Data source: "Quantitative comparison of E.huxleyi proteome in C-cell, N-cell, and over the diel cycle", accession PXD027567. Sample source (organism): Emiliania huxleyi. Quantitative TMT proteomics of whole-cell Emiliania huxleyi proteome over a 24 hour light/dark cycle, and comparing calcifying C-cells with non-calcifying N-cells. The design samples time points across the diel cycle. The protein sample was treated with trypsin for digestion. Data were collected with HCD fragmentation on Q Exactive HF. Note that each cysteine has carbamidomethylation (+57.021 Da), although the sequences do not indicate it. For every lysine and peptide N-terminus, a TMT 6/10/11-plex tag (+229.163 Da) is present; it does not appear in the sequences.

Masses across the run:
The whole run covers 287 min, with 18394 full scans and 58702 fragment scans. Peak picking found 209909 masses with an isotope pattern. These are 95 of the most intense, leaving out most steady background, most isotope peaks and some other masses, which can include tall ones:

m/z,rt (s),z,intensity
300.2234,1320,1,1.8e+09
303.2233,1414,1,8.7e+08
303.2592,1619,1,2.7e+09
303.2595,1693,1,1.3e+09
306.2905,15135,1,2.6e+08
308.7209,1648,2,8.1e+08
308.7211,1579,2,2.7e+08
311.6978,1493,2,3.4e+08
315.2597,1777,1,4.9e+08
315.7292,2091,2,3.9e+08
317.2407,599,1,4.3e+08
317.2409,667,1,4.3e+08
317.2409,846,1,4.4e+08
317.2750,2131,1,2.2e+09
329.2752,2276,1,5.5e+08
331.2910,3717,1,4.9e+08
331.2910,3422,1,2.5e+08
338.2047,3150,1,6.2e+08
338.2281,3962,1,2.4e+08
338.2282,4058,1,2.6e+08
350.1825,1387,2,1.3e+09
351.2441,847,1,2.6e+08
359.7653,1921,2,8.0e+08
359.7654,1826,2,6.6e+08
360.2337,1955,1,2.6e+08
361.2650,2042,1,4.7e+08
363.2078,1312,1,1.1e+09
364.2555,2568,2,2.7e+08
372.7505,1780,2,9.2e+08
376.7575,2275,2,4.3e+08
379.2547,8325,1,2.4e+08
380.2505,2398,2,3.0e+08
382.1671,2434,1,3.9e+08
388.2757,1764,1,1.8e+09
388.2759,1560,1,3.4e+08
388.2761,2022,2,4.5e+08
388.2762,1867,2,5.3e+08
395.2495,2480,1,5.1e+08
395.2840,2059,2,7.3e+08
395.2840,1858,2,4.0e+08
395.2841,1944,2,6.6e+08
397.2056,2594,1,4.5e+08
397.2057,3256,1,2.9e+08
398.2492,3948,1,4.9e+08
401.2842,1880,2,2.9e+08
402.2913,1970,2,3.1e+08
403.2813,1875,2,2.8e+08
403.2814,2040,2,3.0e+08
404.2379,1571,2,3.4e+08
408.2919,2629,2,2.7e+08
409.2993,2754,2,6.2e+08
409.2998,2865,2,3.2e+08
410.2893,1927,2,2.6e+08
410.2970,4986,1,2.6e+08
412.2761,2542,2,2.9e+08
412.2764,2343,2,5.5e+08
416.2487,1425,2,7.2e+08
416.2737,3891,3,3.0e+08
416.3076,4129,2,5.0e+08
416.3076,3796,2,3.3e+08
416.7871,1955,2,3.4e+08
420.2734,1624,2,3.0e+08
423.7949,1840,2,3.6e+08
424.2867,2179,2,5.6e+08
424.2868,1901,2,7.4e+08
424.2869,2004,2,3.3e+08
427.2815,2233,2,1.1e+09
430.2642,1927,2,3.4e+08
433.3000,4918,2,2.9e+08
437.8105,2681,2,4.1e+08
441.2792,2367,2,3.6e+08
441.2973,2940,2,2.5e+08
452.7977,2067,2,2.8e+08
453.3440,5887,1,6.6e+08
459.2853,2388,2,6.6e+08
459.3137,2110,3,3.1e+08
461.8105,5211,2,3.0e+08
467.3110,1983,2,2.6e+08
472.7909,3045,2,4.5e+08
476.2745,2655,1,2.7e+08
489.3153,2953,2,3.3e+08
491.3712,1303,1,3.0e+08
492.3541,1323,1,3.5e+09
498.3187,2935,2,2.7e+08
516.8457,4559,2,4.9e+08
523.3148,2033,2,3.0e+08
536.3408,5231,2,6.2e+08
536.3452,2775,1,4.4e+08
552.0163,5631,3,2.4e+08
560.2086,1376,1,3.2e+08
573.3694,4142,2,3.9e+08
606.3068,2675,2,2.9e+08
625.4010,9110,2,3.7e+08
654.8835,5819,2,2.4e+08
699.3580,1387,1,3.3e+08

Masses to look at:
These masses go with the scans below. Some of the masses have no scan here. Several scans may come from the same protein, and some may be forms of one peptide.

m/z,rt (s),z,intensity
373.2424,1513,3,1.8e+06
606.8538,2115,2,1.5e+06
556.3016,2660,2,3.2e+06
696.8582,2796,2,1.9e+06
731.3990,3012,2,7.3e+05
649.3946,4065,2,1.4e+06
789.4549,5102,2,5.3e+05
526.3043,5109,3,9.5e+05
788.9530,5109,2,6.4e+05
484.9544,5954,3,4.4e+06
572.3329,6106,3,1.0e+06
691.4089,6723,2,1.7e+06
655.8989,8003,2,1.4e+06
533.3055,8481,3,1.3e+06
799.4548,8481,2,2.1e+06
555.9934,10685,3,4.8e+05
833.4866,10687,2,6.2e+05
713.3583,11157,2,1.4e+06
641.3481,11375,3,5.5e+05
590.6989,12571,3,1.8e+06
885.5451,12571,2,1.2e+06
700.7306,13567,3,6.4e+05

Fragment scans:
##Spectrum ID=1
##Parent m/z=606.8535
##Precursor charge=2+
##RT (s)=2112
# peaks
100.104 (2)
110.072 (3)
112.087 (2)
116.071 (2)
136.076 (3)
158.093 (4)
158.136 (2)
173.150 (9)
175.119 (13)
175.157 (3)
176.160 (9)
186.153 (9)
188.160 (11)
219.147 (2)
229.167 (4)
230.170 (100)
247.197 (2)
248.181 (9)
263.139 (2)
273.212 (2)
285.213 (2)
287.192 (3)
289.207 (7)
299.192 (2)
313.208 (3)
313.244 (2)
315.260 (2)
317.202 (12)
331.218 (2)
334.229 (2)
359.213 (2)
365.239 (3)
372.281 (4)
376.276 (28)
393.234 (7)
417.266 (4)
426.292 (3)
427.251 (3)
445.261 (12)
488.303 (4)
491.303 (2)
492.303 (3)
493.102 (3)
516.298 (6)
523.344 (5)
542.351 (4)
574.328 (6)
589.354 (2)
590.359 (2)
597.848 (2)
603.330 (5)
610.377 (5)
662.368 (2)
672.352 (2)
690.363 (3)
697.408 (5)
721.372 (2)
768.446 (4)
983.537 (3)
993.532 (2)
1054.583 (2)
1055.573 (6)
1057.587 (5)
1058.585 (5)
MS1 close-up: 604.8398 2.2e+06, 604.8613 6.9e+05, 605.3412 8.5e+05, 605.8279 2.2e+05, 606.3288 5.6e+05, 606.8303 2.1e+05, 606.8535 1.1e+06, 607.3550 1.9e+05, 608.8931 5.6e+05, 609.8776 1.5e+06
Proposed peptide: SQASSFK (very strong)
Annotated peaks: 230.170: tag ion, 376.276: y1, 317.202: b1, 445.261: b2, 289.207: a1, 516.298: b3, 523.344: y2, 603.330: b4, 697.408: y4, 610.377: y3, 417.266: a2, 488.303: a3, 768.446: y5, 690.363: b5, 427.251: b2-H2O, 672.352: b5-H2O, 662.368: a5, 597.848: precursor-H2O^2

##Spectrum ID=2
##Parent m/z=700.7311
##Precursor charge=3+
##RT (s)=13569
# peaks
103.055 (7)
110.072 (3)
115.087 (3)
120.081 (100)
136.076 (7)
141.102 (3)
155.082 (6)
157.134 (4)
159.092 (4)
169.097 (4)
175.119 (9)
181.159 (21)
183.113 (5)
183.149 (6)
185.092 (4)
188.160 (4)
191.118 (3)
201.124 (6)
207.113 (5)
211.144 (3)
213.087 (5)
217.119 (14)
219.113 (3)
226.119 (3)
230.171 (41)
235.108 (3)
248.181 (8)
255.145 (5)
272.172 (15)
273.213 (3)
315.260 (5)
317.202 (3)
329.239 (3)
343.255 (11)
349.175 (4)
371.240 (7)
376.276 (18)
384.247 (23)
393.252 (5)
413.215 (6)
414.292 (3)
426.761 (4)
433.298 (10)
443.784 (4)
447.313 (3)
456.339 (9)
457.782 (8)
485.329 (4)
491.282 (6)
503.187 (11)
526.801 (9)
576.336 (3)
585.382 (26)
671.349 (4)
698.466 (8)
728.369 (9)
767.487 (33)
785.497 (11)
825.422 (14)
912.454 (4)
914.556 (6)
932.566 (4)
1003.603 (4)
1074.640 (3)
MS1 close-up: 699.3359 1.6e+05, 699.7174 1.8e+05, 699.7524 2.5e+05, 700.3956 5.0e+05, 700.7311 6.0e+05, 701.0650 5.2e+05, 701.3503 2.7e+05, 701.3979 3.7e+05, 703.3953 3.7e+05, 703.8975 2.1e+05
Proposed peptide: LLEISFAALSPGGNEVPR picked at isotope +1 (very strong)
Annotated peaks: 120.081: immonium F, 230.171: tag ion, 767.487: b5-H2O, 585.382: b3, 272.172: y2, 825.422: y8, 785.497: b5, 343.255: b1, 175.119: y1, 728.369: y7, 456.339: b2, 698.466: b4, 371.240: y3, 914.556: b6-H2O, 201.124: internal-IS, 413.215: y8^2, 155.082: internal-PG, 255.145: y2-NH3, 183.113: internal-IS-H2O, 207.113: internal-SF-CO, 315.260: a1, 932.566: b6, 912.454: y9, 185.092: internal-SP, 671.349: y6, 1003.603: b7, 235.108: internal-SF, 191.118: internal-FA-CO, 219.113: internal-FA, 1074.640: b8

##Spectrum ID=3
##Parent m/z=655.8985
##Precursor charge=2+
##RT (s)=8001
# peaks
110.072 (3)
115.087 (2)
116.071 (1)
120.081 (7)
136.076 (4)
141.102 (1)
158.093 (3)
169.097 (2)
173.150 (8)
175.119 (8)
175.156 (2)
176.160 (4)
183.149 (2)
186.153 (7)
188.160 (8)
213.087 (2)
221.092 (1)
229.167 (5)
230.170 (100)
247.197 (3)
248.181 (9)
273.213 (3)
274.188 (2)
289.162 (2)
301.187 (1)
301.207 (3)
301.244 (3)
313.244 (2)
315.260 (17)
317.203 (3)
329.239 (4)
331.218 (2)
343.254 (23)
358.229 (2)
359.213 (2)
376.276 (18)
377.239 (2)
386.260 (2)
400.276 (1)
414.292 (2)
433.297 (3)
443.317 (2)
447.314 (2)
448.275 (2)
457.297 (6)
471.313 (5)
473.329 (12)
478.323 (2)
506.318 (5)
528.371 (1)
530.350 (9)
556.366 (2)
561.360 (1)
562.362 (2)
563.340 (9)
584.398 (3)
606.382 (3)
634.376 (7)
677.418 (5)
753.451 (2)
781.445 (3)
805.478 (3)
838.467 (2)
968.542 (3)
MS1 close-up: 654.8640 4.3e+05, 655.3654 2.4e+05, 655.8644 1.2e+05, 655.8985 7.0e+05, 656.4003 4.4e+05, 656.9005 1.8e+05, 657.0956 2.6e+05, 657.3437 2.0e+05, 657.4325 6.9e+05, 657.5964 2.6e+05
Proposed peptide: LYGAFGPK (very strong)
Annotated peaks: 230.170: tag ion, 343.254: b1, 376.276: y1, 315.260: a1, 473.329: y2, 530.350: y3, 563.340: b3, 634.376: b4, 120.081: immonium F, 506.318: b2, 677.418: y4, 136.076: immonium Y, 606.382: a4, 968.542: y7, 805.478: y6, 781.445: b5, 478.323: a2, 838.467: b6, 753.451: a5

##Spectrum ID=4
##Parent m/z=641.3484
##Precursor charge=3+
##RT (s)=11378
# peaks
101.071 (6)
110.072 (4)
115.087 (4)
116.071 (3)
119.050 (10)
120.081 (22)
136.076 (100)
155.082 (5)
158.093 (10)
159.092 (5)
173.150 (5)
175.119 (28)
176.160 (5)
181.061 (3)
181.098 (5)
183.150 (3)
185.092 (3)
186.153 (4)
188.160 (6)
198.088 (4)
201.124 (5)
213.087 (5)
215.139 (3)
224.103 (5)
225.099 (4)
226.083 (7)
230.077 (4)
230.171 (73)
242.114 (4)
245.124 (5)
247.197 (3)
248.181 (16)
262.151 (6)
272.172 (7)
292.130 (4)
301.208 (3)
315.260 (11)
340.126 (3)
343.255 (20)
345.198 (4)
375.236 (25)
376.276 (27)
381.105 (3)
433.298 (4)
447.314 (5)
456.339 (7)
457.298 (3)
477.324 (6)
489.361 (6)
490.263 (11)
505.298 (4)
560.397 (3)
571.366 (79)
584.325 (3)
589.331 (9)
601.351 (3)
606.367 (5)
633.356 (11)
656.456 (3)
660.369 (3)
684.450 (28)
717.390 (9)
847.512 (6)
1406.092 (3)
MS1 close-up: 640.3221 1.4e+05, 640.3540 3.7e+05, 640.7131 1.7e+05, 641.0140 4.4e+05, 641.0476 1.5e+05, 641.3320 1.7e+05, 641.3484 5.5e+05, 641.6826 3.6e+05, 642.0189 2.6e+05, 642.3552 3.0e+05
Proposed peptide: LLDLYQNDGAVDLSR picked at isotope +1 (very strong)
Annotated peaks: 136.076: immonium Y, 571.366: b3, 230.171: tag ion, 684.450: b4, 175.119: y1, 375.236: y3, 343.255: b1, 490.263: y4, 315.260: a1, 158.093: y1-NH3, 717.390: y7, 589.331: y5, 456.339: b2, 101.071: immonium Q, 847.512: b5, 262.151: y2, 201.124: internal-LS, 245.124: y2-NH3, 230.077: internal-ND, 292.130: internal-YQ, 660.369: y6, 656.456: a4

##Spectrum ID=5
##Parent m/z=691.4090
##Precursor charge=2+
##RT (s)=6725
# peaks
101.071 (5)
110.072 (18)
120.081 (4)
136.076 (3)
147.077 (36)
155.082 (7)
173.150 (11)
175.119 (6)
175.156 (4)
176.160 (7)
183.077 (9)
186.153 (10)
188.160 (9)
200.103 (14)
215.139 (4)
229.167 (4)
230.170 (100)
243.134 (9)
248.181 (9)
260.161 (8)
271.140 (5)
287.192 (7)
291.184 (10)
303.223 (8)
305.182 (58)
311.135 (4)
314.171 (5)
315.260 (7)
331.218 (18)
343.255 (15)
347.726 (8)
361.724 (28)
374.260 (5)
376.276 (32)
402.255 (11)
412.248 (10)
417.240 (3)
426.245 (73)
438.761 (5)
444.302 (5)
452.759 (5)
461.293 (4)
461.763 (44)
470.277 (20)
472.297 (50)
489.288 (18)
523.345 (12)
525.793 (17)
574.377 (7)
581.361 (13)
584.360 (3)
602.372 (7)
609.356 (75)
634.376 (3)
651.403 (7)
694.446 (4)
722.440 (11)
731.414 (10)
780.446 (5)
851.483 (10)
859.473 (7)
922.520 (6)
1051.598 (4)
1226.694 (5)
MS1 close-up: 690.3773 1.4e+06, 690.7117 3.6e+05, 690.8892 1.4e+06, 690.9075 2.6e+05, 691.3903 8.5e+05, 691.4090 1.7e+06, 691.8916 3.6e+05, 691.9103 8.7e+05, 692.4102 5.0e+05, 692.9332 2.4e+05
Proposed peptide: TASLEQFK (very strong)
Annotated peaks: 230.170: tag ion, 376.276: y1, 489.288: b3, 331.218: b1, 523.345: y2, 402.255: b2, 731.414: b5, 303.223: a1, 602.372: b4, 574.377: a4, 651.403: y3, 859.473: b6, 101.071: immonium Q, 780.446: y4, 374.260: a2, 461.293: a3, 120.081: immonium F, 1051.598: y7, 584.360: b4-H2O, 634.376: y3-NH3

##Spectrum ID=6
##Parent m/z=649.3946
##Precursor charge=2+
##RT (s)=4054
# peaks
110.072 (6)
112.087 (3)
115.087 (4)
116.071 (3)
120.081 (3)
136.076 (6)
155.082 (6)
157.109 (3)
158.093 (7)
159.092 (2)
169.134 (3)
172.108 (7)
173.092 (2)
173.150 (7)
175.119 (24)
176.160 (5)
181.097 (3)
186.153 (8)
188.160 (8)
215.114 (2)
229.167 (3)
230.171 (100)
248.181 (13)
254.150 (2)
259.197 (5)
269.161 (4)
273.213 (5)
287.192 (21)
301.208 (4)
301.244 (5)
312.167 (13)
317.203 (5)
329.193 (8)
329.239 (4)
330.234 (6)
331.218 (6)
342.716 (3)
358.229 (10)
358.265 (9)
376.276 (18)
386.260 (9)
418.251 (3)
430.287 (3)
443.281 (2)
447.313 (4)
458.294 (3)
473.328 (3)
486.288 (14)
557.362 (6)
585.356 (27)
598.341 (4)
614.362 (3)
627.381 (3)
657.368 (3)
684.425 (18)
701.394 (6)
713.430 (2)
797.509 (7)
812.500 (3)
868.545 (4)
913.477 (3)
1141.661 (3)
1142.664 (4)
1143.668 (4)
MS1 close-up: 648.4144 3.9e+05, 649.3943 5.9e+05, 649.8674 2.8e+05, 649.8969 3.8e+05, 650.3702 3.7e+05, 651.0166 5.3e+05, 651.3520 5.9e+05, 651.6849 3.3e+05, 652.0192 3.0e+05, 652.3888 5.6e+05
Proposed peptide: GAQVVIATPGR (very strong)
Annotated peaks: 230.171: tag ion, 585.356: b4, 175.119: y1, 287.192: b1, 684.425: b5, 486.288: b3, 312.167: y3-NH3, 358.229: b2, 329.193: y3, 158.093: y1-NH3, 797.509: b6, 330.234: a2, 557.362: a4, 259.197: a1, 868.545: b7, 458.294: a3, 112.087: immonium R-NH3, 157.109: y1-H2O, 812.500: y8, 614.362: y6, 713.430: y7, 215.114: y2-NH3

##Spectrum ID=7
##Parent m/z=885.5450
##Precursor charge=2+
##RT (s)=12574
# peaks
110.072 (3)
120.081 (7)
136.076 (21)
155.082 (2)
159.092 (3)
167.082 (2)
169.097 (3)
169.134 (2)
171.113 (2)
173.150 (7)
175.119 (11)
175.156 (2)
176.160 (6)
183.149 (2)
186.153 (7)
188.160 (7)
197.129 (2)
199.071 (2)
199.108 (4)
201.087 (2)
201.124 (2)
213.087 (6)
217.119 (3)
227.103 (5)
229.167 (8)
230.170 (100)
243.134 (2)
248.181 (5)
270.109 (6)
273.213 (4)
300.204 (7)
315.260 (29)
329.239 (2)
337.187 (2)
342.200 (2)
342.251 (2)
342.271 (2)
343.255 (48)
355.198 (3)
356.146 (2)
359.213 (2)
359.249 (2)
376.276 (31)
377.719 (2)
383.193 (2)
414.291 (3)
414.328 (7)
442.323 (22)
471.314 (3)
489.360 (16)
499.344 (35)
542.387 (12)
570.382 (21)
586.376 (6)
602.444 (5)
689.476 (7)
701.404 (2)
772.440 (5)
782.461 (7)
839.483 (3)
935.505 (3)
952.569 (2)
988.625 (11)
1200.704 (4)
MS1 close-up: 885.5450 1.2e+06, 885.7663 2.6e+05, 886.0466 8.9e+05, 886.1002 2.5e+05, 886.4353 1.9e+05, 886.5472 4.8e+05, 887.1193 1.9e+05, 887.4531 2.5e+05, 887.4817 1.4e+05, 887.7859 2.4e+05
Proposed peptide: LVGAPDGLESILK (very strong)
Annotated peaks: 230.170: tag ion, 343.255: b1, 499.344: b3, 376.276: y1, 315.260: a1, 442.323: b2, 570.382: b4, 489.360: y2, 542.387: a4, 988.625: y7, 689.476: y4, 414.328: a2, 782.461: b6, 213.087: internal-PD, 270.109: internal-PDG, 602.444: y3, 1200.704: y9, 839.483: b7, 169.097: internal-AP, 243.134: internal-LE, 383.193: internal-PDGL, 171.113: internal-GL, 952.569: b8, 359.249: y1-NH3, 201.124: internal-SI

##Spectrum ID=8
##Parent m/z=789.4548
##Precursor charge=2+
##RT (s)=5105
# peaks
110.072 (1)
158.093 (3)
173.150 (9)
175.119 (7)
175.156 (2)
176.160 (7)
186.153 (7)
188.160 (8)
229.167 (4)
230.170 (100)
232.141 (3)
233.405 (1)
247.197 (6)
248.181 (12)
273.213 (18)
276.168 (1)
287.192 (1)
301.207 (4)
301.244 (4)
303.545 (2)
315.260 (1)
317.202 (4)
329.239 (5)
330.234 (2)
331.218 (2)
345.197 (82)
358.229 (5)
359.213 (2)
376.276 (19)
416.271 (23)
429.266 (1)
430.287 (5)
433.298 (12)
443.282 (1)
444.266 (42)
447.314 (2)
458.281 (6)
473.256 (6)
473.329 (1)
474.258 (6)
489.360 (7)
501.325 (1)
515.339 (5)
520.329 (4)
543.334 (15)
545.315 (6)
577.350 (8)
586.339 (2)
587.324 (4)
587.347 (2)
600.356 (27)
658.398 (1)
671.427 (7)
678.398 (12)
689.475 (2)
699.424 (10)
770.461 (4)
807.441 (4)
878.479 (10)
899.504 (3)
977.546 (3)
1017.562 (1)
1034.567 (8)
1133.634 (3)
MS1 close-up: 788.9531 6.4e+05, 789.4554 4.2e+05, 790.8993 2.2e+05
Proposed peptide: DVVGVAETGSGK picked at isotope +1 (very strong)
Annotated peaks: 230.170: tag ion, 345.197: b1, 444.266: b2, 600.356: b4, 416.271: a2, 376.276: y1, 543.334: b3, 433.298: y2, 678.398: y5, 878.479: y7, 699.424: b5, 577.350: y4, 1034.567: y9, 671.427: a5, 515.339: a3, 807.441: y6, 520.329: y3, 770.461: b6, 317.202: a1, 1133.634: y10, 899.504: b7, 977.546: y8

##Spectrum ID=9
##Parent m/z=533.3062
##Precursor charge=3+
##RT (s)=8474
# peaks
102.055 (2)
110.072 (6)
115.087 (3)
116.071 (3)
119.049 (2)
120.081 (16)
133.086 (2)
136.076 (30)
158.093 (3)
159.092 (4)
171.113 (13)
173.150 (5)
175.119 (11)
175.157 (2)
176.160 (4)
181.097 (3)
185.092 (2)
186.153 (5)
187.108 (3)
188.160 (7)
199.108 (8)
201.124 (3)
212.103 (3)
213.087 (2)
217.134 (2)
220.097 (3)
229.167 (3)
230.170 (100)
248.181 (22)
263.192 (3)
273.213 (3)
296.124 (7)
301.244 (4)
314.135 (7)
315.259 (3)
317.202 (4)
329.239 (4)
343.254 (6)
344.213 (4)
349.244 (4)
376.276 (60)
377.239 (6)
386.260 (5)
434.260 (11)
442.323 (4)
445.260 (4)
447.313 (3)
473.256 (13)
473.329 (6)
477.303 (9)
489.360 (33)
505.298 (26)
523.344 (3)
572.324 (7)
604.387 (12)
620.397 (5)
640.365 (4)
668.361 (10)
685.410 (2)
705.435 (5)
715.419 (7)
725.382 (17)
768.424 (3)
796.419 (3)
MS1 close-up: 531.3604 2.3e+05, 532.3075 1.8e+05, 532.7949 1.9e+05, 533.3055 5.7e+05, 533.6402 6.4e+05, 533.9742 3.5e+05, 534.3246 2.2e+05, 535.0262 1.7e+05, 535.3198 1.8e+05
Proposed peptide: FGAYGAPTDIK (very strong)
Annotated peaks: 230.170: tag ion, 376.276: y1, 489.360: y2, 136.076: immonium Y, 505.298: b3, 725.382: b5, 120.081: immonium F, 171.113: internal-PT-CO, 604.387: y3, 434.260: b2, 668.361: b4, 477.303: a3, 199.108: internal-PT, 314.135: internal-PTD, 296.124: internal-PTD-H2O, 377.239: b1, 705.435: y4, 349.244: a1, 344.213: y4-H2O^2, 640.365: a4, 181.097: internal-PT-H2O, 768.424: a6, 796.419: b6

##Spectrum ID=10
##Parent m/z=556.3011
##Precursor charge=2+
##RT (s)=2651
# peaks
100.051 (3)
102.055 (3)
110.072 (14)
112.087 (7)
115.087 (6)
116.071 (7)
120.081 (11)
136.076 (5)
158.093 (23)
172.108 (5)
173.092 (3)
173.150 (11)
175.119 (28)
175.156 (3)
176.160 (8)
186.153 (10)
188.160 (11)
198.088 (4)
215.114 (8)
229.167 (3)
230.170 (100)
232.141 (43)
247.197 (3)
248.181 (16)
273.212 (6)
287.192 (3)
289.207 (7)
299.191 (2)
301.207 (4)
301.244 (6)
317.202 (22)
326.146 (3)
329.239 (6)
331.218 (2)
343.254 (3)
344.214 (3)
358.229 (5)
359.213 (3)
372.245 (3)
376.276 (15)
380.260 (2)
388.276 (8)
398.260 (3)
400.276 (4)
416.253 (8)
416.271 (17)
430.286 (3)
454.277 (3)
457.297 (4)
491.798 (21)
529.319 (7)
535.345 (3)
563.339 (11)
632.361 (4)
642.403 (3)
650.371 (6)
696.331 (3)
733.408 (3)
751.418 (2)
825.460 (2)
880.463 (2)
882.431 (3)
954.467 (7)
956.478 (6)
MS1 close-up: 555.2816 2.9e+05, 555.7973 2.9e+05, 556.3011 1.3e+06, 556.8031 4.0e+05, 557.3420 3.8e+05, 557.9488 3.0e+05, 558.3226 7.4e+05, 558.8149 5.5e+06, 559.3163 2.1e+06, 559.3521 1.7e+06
Proposed peptide: SVFSTEGR (very strong)
Annotated peaks: 230.170: tag ion, 232.141: y2, 175.119: y1, 158.093: y1-NH3, 317.202: b1, 416.271: b2, 563.339: b3, 120.081: immonium F, 215.114: y2-NH3, 388.276: a2, 289.207: a1, 112.087: immonium R-NH3, 650.371: b4, 632.361: b4-H2O, 696.331: y6, 398.260: b2-H2O, 535.345: a3, 733.408: b5-H2O, 102.055: immonium E, 751.418: b5, 880.463: b6

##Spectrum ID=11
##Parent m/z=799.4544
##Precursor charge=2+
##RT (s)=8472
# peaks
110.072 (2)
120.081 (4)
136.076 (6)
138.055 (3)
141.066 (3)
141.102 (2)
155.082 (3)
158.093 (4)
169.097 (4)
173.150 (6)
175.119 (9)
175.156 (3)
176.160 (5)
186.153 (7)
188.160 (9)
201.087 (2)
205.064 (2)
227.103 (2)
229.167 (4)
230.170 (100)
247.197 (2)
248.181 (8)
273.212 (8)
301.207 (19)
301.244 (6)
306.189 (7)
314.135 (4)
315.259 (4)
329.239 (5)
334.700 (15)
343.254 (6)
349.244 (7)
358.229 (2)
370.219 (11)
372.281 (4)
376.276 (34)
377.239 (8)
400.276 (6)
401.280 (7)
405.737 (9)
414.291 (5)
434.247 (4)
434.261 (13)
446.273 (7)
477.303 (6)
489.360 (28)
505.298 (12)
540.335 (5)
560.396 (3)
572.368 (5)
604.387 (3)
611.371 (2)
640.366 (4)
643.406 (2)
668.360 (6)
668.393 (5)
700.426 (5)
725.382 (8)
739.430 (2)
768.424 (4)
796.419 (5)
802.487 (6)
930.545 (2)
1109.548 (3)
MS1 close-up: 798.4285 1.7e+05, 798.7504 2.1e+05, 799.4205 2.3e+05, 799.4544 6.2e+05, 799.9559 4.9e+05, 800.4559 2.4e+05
The same neutral mass as scan 9, in a different charge state and at about the same time. Recurring here: that scan's b2, b3, b4, b5, b6, y1, y2 and y3.
Proposed peptide: FGAYGAPTDIK (very strong)
Annotated peaks: 230.170: tag ion, 376.276: y1, 489.360: y2, 434.261: b2, 505.298: b3, 725.382: b5, 377.239: b1, 349.244: a1, 136.076: immonium Y, 477.303: a3, 802.487: y5, 668.360: b4, 796.419: b6, 314.135: internal-PTD, 640.366: a4, 120.081: immonium F, 768.424: a6, 1109.548: b9, 604.387: y3, 930.545: y7

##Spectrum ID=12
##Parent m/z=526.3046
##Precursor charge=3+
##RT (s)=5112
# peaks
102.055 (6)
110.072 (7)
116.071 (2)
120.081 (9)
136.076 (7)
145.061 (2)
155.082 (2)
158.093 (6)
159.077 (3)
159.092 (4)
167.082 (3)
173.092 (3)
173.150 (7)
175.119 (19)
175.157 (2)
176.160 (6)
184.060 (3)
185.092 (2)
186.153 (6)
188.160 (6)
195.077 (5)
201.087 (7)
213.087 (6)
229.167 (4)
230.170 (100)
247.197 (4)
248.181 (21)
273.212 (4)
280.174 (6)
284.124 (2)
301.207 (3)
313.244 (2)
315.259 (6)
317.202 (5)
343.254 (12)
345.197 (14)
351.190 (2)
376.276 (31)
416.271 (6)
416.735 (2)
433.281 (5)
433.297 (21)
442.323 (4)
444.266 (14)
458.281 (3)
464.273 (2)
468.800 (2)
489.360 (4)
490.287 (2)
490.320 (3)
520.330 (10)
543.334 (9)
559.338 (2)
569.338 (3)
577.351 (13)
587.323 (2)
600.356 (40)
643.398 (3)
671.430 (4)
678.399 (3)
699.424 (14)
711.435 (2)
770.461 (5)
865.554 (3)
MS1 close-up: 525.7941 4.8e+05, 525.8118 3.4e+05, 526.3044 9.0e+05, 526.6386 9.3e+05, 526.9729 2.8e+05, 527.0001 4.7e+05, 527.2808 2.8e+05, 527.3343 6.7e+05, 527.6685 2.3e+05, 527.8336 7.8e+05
Proposed peptide: DVVGVAETGSGK (very strong)
Annotated peaks: 230.170: tag ion, 600.356: b4, 376.276: y1, 433.297: y2, 699.424: b5, 345.197: b1, 444.266: b2, 577.351: y4, 520.330: y3, 543.334: b3, 416.271: a2, 280.174: y4-H2O^2, 102.055: immonium E, 317.202: a1, 770.461: b6, 671.430: a5, 678.399: y5, 559.338: y4-H2O

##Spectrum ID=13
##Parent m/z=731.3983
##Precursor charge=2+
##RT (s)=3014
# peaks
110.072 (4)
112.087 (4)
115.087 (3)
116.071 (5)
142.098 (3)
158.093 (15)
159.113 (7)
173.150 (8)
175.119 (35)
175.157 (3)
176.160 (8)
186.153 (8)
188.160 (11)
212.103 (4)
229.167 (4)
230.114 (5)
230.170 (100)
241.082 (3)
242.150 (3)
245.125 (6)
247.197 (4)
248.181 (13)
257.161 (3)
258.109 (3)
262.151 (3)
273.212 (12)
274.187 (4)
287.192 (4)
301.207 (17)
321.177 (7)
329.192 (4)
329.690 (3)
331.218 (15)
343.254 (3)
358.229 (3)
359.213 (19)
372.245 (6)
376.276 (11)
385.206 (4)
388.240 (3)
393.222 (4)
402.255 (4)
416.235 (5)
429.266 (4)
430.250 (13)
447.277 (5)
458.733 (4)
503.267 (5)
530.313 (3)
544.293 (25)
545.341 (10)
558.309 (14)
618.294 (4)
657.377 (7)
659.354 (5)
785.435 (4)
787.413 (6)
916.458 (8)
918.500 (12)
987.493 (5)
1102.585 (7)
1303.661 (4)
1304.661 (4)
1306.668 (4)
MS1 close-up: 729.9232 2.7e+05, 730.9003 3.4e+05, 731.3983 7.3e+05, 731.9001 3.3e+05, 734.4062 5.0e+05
Proposed peptide: AAGDLQSSGALSR (very strong)
Annotated peaks: 230.170: tag ion, 175.119: y1, 544.293: b4, 301.207: b1, 158.093: y1-NH3, 918.500: y9, 273.212: a1, 657.377: b5, 372.245: b2, 787.413: y8-H2O, 245.125: y2-NH3, 659.354: y7-H2O, 429.266: b3, 785.435: b6, 112.087: immonium R-NH3, 262.151: y2, 242.150: internal-GAL

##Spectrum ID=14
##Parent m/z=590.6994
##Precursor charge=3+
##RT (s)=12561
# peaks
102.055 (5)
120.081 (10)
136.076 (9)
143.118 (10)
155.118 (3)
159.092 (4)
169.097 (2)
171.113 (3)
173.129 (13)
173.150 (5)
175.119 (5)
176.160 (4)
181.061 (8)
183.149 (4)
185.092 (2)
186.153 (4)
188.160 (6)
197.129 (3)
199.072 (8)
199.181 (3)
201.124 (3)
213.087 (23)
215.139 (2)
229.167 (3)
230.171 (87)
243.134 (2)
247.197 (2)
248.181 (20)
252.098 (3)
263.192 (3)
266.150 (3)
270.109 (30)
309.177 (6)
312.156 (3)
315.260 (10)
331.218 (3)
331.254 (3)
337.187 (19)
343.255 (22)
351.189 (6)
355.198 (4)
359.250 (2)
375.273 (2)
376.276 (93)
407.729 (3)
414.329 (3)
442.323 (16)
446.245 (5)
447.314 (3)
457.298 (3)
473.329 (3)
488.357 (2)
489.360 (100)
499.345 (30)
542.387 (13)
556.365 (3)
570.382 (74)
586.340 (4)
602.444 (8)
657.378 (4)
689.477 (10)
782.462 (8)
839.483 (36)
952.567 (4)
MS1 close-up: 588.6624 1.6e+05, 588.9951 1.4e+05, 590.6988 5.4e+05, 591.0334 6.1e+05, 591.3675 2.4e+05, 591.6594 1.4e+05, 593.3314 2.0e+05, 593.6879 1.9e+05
The same neutral mass as scan 7, at another charge and at about the same time. The peaks in common include that scan's b4, b6, b7, b8, y1, y2, y3 and y4.
Proposed peptide: LVGAPDGLESILK (very strong)
Annotated peaks: 489.360: y2, 376.276: y1, 230.171: tag ion, 570.382: b4, 839.483: b7, 499.345: b3, 270.109: internal-PDG, 213.087: internal-PD, 343.255: b1, 442.323: b2, 542.387: a4, 173.129: internal-SI-CO, 689.477: y4, 143.118: internal-GL-CO, 315.260: a1, 602.444: y3, 782.462: b6, 102.055: immonium E, 952.567: b8, 201.124: internal-SI, 457.298: y6-H2O^2, 171.113: internal-GL, 414.329: a2, 169.097: internal-AP, 359.250: y1-NH3, 243.134: internal-LE, 185.092: internal-PD-CO, 215.139: internal-LE-CO

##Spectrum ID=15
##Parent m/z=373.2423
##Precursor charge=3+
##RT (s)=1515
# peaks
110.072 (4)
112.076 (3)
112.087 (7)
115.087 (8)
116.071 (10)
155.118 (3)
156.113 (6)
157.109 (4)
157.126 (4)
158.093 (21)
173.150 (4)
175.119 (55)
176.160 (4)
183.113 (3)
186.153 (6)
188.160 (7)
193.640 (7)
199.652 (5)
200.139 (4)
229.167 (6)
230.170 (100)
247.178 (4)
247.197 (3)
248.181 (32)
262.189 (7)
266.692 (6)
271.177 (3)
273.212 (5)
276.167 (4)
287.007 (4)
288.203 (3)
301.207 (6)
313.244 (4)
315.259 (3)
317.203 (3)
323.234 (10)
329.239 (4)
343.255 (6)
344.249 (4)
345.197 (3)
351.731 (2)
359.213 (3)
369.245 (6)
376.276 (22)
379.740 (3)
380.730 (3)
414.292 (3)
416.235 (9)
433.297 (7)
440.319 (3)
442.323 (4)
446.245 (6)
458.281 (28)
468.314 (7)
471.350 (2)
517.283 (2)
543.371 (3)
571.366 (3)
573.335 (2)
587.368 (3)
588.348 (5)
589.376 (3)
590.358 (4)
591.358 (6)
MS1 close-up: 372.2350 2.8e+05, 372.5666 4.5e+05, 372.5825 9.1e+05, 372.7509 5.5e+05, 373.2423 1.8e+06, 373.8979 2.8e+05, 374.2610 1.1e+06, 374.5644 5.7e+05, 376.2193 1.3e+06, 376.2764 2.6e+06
Proposed peptide: unassigned

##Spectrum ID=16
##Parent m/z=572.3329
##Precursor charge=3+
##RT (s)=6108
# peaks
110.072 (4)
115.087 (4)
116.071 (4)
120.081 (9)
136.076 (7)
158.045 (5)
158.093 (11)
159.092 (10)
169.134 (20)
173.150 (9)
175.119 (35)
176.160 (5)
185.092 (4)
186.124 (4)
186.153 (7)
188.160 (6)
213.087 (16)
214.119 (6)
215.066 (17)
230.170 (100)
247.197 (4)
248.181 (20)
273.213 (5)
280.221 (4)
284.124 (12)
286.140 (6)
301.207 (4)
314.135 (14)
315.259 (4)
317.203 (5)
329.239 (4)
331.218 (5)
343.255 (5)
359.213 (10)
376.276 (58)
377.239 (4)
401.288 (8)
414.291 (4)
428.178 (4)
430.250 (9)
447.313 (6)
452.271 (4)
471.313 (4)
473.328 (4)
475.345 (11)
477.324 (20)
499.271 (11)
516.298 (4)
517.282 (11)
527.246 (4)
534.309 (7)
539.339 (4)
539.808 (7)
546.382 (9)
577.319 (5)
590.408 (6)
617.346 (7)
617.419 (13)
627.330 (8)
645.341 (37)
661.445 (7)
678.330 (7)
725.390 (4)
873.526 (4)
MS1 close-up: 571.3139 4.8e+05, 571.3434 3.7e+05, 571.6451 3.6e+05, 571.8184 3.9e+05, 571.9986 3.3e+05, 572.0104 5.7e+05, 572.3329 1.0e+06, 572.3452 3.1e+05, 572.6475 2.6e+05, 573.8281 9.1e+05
Proposed peptide: EASQPVPDALTK picked at isotope +1 (very strong)
Annotated peaks: 230.170: tag ion, 376.276: y1, 645.341: b4, 477.324: y2, 284.124: internal-PDA, 499.271: b3-H2O, 517.282: b3, 359.213: b1, 430.250: b2, 627.330: b4-H2O, 617.346: a4, 661.445: y4, 590.408: y3, 331.218: a1, 873.526: y6

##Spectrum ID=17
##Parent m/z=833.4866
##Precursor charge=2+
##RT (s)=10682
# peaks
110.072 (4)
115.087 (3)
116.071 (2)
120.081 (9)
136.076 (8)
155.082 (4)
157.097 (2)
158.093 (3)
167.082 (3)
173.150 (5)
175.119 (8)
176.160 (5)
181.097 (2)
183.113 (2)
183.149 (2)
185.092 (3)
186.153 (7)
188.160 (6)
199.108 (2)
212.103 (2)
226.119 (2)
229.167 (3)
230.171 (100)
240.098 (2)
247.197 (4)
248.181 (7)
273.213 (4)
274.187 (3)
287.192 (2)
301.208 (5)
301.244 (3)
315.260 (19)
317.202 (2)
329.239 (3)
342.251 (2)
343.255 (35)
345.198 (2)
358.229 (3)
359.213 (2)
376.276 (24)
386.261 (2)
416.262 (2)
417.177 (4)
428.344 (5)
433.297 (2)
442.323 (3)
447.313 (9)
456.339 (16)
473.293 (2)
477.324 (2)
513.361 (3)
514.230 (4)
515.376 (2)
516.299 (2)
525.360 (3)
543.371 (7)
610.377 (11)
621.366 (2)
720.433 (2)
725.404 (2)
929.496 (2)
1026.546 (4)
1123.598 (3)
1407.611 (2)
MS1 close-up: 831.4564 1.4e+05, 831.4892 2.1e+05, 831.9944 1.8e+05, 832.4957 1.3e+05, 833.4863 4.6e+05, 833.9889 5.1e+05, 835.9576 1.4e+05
Proposed peptide: LISPPGFDYAK (very strong)
Annotated peaks: 230.171: tag ion, 343.255: b1, 376.276: y1, 315.260: a1, 456.339: b2, 610.377: y3, 447.313: y2, 120.081: immonium F, 136.076: immonium Y, 543.371: b3, 428.344: a2, 1026.546: y7, 514.230: internal-PPGFD, 417.177: internal-PGFD, 525.360: b3-H2O, 1123.598: y8, 929.496: y6, 725.404: y4, 515.376: a3

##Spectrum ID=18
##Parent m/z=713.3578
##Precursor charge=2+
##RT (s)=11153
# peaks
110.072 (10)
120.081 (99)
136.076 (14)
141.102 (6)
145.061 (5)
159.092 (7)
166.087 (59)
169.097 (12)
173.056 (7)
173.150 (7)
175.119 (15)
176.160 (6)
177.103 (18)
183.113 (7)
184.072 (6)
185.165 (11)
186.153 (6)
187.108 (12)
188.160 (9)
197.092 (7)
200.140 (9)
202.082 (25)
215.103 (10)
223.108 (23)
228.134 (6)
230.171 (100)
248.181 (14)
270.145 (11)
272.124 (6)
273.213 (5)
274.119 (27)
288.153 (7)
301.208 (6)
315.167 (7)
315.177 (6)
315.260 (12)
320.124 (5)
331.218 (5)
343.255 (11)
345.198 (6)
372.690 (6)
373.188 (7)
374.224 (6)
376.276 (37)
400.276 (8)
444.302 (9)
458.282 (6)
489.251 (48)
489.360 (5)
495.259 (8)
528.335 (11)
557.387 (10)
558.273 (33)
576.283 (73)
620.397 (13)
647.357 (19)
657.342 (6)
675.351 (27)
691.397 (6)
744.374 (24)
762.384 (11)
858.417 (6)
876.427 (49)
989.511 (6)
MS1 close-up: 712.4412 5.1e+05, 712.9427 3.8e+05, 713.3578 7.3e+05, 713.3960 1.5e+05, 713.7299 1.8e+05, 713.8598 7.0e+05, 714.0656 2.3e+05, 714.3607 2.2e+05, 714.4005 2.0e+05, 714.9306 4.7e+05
Proposed peptide: GSDSVSNLVDGF (very strong)
Annotated peaks: 230.171: tag ion, 120.081: immonium F, 576.283: b4, 166.087: y1, 876.427: b7, 489.251: b3, 558.273: b4-H2O, 675.351: b5, 202.082: internal-SN, 744.374: b6-H2O, 223.108: y2, 647.357: a5, 169.097: internal-SV-H2O, 187.108: internal-SV, 762.384: b6, 215.103: internal-VD, 200.140: internal-NL-CO, 315.167: internal-SNL, 173.056: internal-DG, 184.072: internal-SN-H2O, 374.224: b2, 858.417: b7-H2O, 989.511: b8, 228.134: internal-NL, 657.342: b5-H2O, 272.124: internal-VDG, 320.124: y3-H2O, 145.061: internal-DG-CO

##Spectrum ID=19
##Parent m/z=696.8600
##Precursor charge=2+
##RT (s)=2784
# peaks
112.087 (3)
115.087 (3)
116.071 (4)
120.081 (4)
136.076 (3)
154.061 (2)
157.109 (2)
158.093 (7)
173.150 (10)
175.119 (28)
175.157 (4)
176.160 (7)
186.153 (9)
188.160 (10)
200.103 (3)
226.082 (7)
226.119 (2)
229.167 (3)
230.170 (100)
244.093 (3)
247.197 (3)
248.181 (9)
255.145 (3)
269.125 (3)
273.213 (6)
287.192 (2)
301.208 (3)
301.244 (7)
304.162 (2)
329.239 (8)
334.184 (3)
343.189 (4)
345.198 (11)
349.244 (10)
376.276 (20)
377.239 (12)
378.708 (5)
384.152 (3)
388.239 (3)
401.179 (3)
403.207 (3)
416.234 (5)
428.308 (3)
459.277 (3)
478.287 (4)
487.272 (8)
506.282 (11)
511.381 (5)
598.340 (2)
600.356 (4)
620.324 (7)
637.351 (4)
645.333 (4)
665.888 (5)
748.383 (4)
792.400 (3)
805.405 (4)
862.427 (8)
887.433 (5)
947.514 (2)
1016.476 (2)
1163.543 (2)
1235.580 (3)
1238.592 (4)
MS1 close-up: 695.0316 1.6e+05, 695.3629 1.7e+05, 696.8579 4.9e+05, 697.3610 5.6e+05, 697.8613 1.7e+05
Proposed peptide: FENQGGLNER (very strong)
Annotated peaks: 230.170: tag ion, 175.119: y1, 377.239: b1, 506.282: b2, 349.244: a1, 862.427: b6, 158.093: y1-NH3, 620.324: b3, 887.433: y8, 478.287: a2, 645.333: y6, 120.081: immonium F, 748.383: b4, 805.405: b5, 401.179: y3-NH3, 112.087: immonium R-NH3, 1016.476: y9, 157.109: y1-H2O, 304.162: y2

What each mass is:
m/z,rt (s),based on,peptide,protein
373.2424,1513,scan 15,unknown,-
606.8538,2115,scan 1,SQASSFK,Uncharacterized protein (R1G3P4)
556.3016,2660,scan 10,SVFSTEGR,Uncharacterized protein (R1G3P4)
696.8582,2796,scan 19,FENQGGLNER,Uncharacterized protein (R1G3P4)
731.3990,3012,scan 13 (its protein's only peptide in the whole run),AAGDLQSSGALSR,BSD domain-containing protein (A0A7S3X2J4) (rests on one peptide)
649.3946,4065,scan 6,GAQVVIATPGR,RNA helicase (R1FST1)
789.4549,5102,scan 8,DVVGVAETGSGK picked at isotope +1,RNA helicase (R1FST1)
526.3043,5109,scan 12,DVVGVAETGSGK,RNA helicase (R1FST1)
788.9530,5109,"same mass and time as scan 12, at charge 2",DVVGVAETGSGK,RNA helicase (R1FST1)
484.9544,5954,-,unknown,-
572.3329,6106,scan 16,EASQPVPDALTK picked at isotope +1,RNA helicase (R1FST1)
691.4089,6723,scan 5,TASLEQFK,RNA helicase (R1FST1)
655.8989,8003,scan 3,LYGAFGPK,RNA helicase (R1FST1)
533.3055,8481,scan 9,FGAYGAPTDIK,Uncharacterized protein (R1G3P4)
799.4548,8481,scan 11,FGAYGAPTDIK,Uncharacterized protein (R1G3P4)
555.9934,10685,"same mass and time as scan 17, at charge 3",LISPPGFDYAK,Uncharacterized protein (R1BI89)
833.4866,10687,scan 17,LISPPGFDYAK,Uncharacterized protein (R1BI89)
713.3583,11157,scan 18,GSDSVSNLVDGF,Uncharacterized protein (R1G3P4)
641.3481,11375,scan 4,LLDLYQNDGAVDLSR picked at isotope +1,RNA helicase (R1FST1)
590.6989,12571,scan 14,LVGAPDGLESILK,Uncharacterized protein (R1BI89)
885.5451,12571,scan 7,LVGAPDGLESILK,Uncharacterized protein (R1BI89)
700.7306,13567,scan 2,LLEISFAALSPGGNEVPR picked at isotope +1,Uncharacterized protein (R1G3P4)

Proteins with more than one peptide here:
- Scans 1, 2, 9, 10, 11, 18 and 19: 6 peptides of Uncharacterized protein (EMIHUDRAFT_438507, R1G3P4). These scans cover residues 9-27, 39-56, 92-98 and 117-138 of its 138 residues.
- Scans 3, 4, 5, 6, 8, 12 and 16: 6 peptides of RNA helicase (EMIHUDRAFT_70141, R1FST1). These scans cover residues 66-77, 153-178, 298-305, 379-390 and 402-409 of its 426 residues.
- Scans 7, 14 and 17: 2 peptides of Uncharacterized protein (EMIHUDRAFT_432871, R1BI89). These scans cover residues 13-23 and 118-130 of its 152 residues.